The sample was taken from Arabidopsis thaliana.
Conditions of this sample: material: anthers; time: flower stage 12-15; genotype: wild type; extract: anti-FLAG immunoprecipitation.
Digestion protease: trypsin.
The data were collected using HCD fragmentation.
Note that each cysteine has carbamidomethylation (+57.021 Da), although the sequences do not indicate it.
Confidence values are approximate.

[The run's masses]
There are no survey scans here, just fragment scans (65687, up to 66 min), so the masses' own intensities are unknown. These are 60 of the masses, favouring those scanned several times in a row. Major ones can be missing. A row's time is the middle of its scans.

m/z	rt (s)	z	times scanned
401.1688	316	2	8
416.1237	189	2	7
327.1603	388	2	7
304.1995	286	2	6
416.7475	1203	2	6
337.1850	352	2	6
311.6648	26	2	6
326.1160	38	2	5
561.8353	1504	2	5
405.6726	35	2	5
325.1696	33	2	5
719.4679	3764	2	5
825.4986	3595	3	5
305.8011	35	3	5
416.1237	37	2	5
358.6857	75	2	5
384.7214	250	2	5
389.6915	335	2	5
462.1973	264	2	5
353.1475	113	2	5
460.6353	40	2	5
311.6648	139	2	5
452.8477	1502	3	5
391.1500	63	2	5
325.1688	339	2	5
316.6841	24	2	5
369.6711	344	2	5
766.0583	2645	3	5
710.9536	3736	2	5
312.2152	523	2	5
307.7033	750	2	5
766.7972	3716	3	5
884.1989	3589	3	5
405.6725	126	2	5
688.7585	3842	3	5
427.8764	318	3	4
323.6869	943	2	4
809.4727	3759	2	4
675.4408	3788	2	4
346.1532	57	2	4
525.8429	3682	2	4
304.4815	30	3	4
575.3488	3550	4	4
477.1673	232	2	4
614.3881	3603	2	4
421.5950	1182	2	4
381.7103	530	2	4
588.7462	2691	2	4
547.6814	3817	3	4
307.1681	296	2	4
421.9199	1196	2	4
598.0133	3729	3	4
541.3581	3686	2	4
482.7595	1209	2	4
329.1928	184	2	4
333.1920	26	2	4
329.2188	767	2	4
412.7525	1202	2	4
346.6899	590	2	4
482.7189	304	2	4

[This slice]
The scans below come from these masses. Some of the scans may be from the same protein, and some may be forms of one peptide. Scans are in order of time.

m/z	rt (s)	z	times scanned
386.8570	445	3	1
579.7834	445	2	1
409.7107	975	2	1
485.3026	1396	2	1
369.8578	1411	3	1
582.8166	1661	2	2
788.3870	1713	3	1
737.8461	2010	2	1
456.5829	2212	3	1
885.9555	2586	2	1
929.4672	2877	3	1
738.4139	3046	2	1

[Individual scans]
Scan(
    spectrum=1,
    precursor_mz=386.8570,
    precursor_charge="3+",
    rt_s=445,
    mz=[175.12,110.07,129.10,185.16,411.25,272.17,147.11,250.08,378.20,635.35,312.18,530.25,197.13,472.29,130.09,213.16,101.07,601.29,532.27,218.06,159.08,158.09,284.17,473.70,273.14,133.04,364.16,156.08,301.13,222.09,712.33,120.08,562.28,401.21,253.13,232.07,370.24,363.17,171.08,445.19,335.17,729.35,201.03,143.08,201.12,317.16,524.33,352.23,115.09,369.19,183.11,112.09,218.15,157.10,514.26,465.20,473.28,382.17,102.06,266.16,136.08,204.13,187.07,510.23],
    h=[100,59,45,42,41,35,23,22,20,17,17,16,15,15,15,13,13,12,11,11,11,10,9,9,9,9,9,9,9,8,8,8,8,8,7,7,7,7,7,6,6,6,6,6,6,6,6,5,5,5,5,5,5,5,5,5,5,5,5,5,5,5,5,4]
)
Best candidate: VLGCQSTEHK [0.99]
Peak identities:
mz,ion
147.11,y1
284.17,y2
514.26,y4
601.29,y5
729.35,y6
445.19,y7++
473.70,y8++
530.25,y9++
213.16,b2
129.10,y1-H2O
130.09,y1-NH3
266.16,y2-H2O
712.33,y6-NH3
185.16,a2
101.07,immonium Q
102.06,immonium E
110.07,immonium H
133.04,immonium C(cam)

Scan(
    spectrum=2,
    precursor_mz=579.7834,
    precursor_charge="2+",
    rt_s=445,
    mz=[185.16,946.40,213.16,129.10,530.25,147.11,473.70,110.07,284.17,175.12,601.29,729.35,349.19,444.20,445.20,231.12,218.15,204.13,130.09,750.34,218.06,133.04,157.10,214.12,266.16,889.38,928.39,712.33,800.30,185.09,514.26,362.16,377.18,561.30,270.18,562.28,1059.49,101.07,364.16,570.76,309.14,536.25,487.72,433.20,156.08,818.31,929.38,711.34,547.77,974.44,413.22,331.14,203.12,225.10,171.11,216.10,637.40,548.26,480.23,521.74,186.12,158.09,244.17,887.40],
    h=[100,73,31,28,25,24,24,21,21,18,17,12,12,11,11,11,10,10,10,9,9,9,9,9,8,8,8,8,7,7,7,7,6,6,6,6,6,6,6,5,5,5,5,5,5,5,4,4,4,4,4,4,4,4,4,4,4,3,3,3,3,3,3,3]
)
The same neutral mass as scan 1, in a different charge state and at about the same time. Shared peaks include that scan's y1, y2, y4, y5, y6, y7++, y8++ and y9++.
Best candidate: VLGCQSTEHK [0.99]
Peak identities:
mz,ion
147.11,y1
284.17,y2
413.22,y3
514.26,y4
601.29,y5
729.35,y6
889.38,y7
445.20,y7++
946.40,y8
473.70,y8++
1059.49,y9
530.25,y9++
213.16,b2
270.18,b3
129.10,y1-H2O
130.09,y1-NH3
266.16,y2-H2O
711.34,y6-H2O
712.33,y6-NH3
928.39,y8-H2O
929.38,y8-NH3
521.74,y9-NH3++
185.16,a2
171.11,int(LG)
216.10,int(QS)
218.06,int(GC)
331.14,int(LGC)
101.07,immonium Q
110.07,immonium H
133.04,immonium C(cam)

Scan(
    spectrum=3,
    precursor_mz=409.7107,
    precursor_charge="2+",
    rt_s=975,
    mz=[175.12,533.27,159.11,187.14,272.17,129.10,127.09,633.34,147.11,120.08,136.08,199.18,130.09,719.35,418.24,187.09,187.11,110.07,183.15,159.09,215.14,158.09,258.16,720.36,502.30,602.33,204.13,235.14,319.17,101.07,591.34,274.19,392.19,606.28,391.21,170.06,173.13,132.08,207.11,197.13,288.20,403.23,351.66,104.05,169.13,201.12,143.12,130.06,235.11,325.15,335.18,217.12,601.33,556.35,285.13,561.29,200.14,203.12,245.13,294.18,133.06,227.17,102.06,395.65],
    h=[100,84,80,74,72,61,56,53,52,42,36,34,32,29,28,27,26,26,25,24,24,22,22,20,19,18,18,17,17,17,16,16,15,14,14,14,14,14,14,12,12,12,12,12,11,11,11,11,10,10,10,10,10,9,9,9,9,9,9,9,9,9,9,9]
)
Best candidate: VWDVSGR [0.99]
Peak identities:
mz,ion
175.12,y1
319.17,y3
418.24,y4
533.27,y5
719.35,y6
158.09,y1-NH3
351.66,y6-NH3++
258.16,a2
159.09,immonium W

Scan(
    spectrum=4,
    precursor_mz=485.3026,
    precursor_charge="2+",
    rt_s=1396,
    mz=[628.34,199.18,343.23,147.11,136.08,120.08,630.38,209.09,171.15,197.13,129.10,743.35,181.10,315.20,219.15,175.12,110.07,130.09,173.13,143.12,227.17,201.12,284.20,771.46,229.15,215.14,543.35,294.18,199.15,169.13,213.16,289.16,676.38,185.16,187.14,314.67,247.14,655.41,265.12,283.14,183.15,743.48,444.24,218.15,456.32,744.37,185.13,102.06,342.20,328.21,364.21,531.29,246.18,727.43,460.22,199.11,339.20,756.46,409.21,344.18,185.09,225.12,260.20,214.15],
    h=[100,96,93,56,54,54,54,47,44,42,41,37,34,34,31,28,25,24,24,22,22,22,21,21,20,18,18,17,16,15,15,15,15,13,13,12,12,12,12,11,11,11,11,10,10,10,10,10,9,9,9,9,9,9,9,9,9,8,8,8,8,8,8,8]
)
Best candidate: VVTEILPAK [0.95]
Peak identities:
mz,ion
147.11,y1
218.15,y2
315.20,y3
771.46,y7
199.15,b2
655.41,b6
129.10,y1-H2O
130.09,y1-NH3
201.12,y2-NH3
171.15,a2
102.06,immonium E
Looks chimeric with: EPLSSIPVK/2 at m/z 485.29, with y2 246.18, y3 343.23, y4 456.32, y5 543.35, y6 630.38

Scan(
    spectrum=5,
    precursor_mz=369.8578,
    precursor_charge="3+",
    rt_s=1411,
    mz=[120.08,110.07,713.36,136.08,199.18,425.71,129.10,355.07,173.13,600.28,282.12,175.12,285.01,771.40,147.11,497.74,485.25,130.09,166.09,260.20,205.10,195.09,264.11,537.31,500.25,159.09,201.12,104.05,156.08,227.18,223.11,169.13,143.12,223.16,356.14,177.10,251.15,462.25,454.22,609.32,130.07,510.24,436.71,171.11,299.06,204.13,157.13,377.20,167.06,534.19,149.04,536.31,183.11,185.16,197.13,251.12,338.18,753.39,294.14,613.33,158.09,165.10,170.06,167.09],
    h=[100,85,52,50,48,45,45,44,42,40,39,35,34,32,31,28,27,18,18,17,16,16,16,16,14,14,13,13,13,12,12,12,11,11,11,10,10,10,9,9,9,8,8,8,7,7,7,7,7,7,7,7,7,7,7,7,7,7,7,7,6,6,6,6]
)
Best candidate: ISGHLDFYR [0.99]
Peak identities:
mz,ion
175.12,y1
338.18,y2
485.25,y3
600.28,y4
713.36,y5
425.71,y6++
454.22,y7++
497.74,y8++
201.12,b2
158.09,y1-NH3
183.11,b2-H2O
377.20,b4-H2O
173.13,a2
167.09,int(GH-CO)
195.09,int(GH)
223.16,int(HL-CO)
251.15,int(HL)
264.11,int(SGH-H2O)
282.12,int(SGH)
110.07,immonium H
120.08,immonium F
136.08,immonium Y

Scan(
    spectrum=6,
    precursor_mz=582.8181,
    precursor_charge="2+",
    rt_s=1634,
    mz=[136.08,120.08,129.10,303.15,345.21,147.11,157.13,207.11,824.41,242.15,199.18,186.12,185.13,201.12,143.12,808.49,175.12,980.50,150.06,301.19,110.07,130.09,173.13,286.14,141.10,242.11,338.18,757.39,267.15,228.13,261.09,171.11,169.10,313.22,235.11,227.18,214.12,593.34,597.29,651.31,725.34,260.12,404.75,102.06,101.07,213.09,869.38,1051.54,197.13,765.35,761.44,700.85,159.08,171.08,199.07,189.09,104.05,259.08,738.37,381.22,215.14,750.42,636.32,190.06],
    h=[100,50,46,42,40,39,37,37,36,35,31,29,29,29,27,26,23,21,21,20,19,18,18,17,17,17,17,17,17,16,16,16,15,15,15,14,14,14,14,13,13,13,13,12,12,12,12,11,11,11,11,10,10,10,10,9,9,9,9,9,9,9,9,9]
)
Best candidate: LAGVVQFDTSK [0.99]
Peak identities:
mz,ion
147.11,y1
597.29,y5
725.34,y6
824.41,y7
980.50,y9
1051.54,y10
185.13,b2
242.15,b3
129.10,y1-H2O
130.09,y1-NH3
157.13,a2
228.13,int(AGV)
101.07,immonium Q
120.08,immonium F

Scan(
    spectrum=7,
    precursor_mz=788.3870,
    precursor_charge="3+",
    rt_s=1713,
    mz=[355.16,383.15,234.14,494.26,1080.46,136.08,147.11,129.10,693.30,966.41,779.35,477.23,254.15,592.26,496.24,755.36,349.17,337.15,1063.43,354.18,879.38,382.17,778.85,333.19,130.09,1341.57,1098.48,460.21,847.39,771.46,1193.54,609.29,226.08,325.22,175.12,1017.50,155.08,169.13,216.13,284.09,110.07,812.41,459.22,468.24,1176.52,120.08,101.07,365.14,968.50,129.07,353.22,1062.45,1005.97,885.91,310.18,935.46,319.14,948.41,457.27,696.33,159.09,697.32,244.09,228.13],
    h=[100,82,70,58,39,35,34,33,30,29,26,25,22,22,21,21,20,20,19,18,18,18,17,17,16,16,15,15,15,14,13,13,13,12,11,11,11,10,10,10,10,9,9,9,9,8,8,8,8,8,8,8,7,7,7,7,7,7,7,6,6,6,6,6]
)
Best candidate: VPGVTQTEVGYSQGITHDPSYK [0.90]
Peak identities:
mz,ion
147.11,y1
310.18,y2
494.26,y4
609.29,y5
847.39,y7
1017.50,y9
1005.97,y18++
755.36,y21+++
254.15,b3
353.22,b4
812.41,b8
968.50,b10
935.46,b18++
129.10,y1-H2O
130.09,y1-NH3
477.23,y4-NH3
592.26,y5-NH3
169.13,a2
325.22,a4
101.07,immonium Q
110.07,immonium H
136.08,immonium Y

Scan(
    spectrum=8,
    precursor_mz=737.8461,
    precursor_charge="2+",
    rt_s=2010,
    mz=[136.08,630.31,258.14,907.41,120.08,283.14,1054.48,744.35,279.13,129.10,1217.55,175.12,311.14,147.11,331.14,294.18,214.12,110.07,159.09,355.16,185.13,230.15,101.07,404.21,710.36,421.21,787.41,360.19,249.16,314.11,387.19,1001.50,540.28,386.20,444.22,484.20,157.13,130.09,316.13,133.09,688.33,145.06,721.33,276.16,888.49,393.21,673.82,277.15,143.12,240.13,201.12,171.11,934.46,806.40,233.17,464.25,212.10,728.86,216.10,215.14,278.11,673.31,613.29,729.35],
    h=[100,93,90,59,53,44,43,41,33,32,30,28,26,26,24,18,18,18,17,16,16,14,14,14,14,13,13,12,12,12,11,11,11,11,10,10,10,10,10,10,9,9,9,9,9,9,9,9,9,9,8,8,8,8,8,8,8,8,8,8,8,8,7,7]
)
Best candidate: SGIYFYNPEQEK [0.99]
Peak identities:
mz,ion
147.11,y1
404.21,y3
630.31,y5
744.35,y6
907.41,y7
1054.48,y8
1217.55,y9
145.06,b2
258.14,b3
421.21,b4
129.10,y1-H2O
130.09,y1-NH3
386.20,y3-H2O
387.19,y3-NH3
240.13,b3-H2O
230.15,a3
393.21,a4
143.12,int(GI-CO)
171.11,int(GI)
212.10,int(NP)
277.15,int(IY)
278.11,int(YN)
283.14,int(YF-CO)
311.14,int(YF)
355.16,int(PEQ)
484.20,int(PEQE)
101.07,immonium Q
120.08,immonium F
136.08,immonium Y
Looks chimeric with: GGVIM[Oxidation]DVVNAEQAR/2 at m/z 737.86, with y1 175.12, b3 214.12, b7 688.33, y7 787.41, y9 1001.50

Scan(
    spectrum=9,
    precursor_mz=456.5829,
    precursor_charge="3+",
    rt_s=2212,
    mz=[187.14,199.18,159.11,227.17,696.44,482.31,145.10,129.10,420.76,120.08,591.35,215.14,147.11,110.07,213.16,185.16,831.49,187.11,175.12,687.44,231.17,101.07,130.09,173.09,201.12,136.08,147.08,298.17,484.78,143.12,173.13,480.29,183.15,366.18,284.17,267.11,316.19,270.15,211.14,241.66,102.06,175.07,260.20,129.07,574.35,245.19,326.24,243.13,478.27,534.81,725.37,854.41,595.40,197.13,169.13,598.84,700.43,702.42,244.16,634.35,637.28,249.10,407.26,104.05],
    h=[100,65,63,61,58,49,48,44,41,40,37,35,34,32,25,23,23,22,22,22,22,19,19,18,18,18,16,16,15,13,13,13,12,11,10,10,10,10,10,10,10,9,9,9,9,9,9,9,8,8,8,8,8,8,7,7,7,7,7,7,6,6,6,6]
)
Best candidate: SSLLLEMNPVHK [0.90]
Peak identities:
mz,ion
147.11,y1
284.17,y2
480.29,y4
725.37,y6
854.41,y7
175.07,b2
129.10,y1-H2O
130.09,y1-NH3
270.15,b3-H2O
147.08,a2
102.06,immonium E
104.05,immonium M
110.07,immonium H

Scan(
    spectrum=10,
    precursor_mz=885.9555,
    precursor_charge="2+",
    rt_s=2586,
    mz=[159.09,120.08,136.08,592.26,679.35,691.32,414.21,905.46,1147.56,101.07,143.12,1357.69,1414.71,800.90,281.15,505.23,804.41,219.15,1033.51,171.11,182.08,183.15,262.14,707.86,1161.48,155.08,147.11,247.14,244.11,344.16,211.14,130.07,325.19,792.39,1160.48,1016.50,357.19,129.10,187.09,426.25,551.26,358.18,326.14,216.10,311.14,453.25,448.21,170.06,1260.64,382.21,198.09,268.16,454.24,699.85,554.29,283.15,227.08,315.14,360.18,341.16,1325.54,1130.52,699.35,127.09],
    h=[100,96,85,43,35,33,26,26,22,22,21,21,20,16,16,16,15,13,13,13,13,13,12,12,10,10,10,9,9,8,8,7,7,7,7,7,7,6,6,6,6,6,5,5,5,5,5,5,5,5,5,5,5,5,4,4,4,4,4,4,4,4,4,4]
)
Best candidate: AVWGPLNQTIVSGGEDK [0.99]
Peak identities:
mz,ion
147.11,y1
262.14,y2
448.21,y4
505.23,y5
592.26,y6
691.32,y7
804.41,y8
905.46,y9
1033.51,y10
1147.56,y11
1260.64,y12
1357.69,y13
679.35,y13++
1414.71,y14
707.86,y14++
800.90,y15++
171.11,b2
357.19,b3
414.21,b4
129.10,y1-H2O
1016.50,y10-NH3
699.35,y14-NH3++
792.39,y15-NH3++
143.12,a2
127.09,int(GP-CO)
155.08,int(GP)
183.15,int(PL-CO)
211.14,int(PL)
244.11,int(WG)
268.16,int(GPL)
325.19,int(PLN)
326.14,int(NQT-H2O)
341.16,int(WGP)
344.16,int(NQT)
382.21,int(GPLN)
453.25,int(PLNQ)
454.24,int(WGPL)
554.29,int(PLNQT)
101.07,immonium Q
159.09,immonium W
699.85,y14-NH3++ isotope

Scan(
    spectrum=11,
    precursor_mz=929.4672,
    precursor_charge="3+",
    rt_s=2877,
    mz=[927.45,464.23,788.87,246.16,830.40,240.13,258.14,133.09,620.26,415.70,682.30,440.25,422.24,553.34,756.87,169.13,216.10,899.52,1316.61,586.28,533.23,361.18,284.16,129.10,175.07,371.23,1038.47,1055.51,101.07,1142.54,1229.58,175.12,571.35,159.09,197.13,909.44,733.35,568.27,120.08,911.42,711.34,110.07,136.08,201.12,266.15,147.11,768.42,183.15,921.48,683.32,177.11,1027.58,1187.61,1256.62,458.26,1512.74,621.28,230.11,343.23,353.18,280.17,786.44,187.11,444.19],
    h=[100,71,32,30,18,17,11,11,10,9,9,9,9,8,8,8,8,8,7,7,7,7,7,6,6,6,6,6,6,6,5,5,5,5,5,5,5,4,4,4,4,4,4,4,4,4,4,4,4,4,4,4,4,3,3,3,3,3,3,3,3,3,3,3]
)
Best candidate: ASVLSLSQLQCSPVSSSQPPLSGDDAR [0.90]
Peak identities:
mz,ion
175.12,y1
246.16,y2
361.18,y3
533.23,y5
620.26,y6
733.35,y7
830.40,y8
415.70,y8++
927.45,y9
464.23,y9++
1055.51,y10
1142.54,y11
1229.58,y12
1316.61,y13
1512.74,y15
756.87,y15++
258.14,b3
371.23,b4
458.26,b5
571.35,b6
786.44,b8
899.52,b9
1027.58,b10
1187.61,b11
909.44,y9-H2O
1038.47,y10-NH3
240.13,b3-H2O
440.25,b5-H2O
553.34,b6-H2O
768.42,b8-H2O
1256.62,b12-H2O
343.23,a4
169.13,int(PV-CO)
175.07,int(SS)
187.11,int(SV)
197.13,int(PV)
201.12,int(LS)
216.10,int(SQ)
266.15,int(SPV-H2O)
284.16,int(SPV)
444.19,int(CSPV)
586.28,int(PVSSSQ)
101.07,immonium Q

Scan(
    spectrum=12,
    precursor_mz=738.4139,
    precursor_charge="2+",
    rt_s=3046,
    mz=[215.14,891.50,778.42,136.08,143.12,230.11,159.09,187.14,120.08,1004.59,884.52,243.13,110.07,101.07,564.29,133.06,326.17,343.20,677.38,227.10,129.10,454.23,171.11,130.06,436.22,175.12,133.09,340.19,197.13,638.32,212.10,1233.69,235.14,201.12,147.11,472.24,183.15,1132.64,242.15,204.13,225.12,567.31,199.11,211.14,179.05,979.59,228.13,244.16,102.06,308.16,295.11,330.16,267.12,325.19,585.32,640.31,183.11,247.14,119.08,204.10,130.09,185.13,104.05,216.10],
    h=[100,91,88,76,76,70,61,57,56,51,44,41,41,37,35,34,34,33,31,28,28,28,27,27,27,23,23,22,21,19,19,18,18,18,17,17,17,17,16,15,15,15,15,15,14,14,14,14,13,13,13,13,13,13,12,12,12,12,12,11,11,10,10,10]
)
Best candidate: EITQLLTLQNFR [0.99]
Peak identities:
mz,ion
175.12,y1
436.22,y3
564.29,y4
677.38,y5
778.42,y6
891.50,y7
1004.59,y8
1132.64,y9
1233.69,y10
243.13,b2
472.24,b4
585.32,b5
225.12,b2-H2O
326.17,b3-H2O
454.23,b4-H2O
567.31,b5-H2O
102.06,a1
215.14,a2
325.19,int(ITQ-H2O)
343.20,int(ITQ)
101.07,immonium Q
120.08,immonium F

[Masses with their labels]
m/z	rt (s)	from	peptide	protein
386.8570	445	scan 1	VLGCQSTEHK	ATP1
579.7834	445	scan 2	VLGCQSTEHK	ATP1
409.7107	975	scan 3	VWDVSGR	TPR3
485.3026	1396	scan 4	VVTEILPAK	MSRA1
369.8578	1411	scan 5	ISGHLDFYR	EMB2761
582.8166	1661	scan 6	LAGVVQFDTSK	TPR3
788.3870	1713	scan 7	VPGVTQTEVGYSQGITHDPSYK	MSRA1
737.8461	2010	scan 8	SGIYFYNPEQEK	MSRA1
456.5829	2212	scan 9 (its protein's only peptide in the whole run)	SSLLLEMNPVHK	GSTU24 (rests on one peptide)
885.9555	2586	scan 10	AVWGPLNQTIVSGGEDK	TIF3I1
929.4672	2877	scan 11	ASVLSLSQLQCSPVSSSQPPLSGDDAR	ATP1
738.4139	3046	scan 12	EITQLLTLQNFR	TPR3

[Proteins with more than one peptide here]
- Scans 1, 2 and 11: 2 peptides of Probable pterin-4-alpha-carbinolamine dehydratase, chloroplastic (ATP1, Q9LU63). These scans cover residues 79-88 and 94-120 of its 220 residues.
- Scans 3, 6 and 12: 3 peptides of Topless-related protein 3 (TPR3, Q84JM4). These scans cover residues 114-125, 480-486 and 588-598 of its 1108 residues.
- Scans 4, 7 and 8: 3 peptides of Peptide methionine sulfoxide reductase A1 (MSRA1, Q9FKF7). These scans cover residues 55-76, 129-140 and 157-165 of its 202 residues.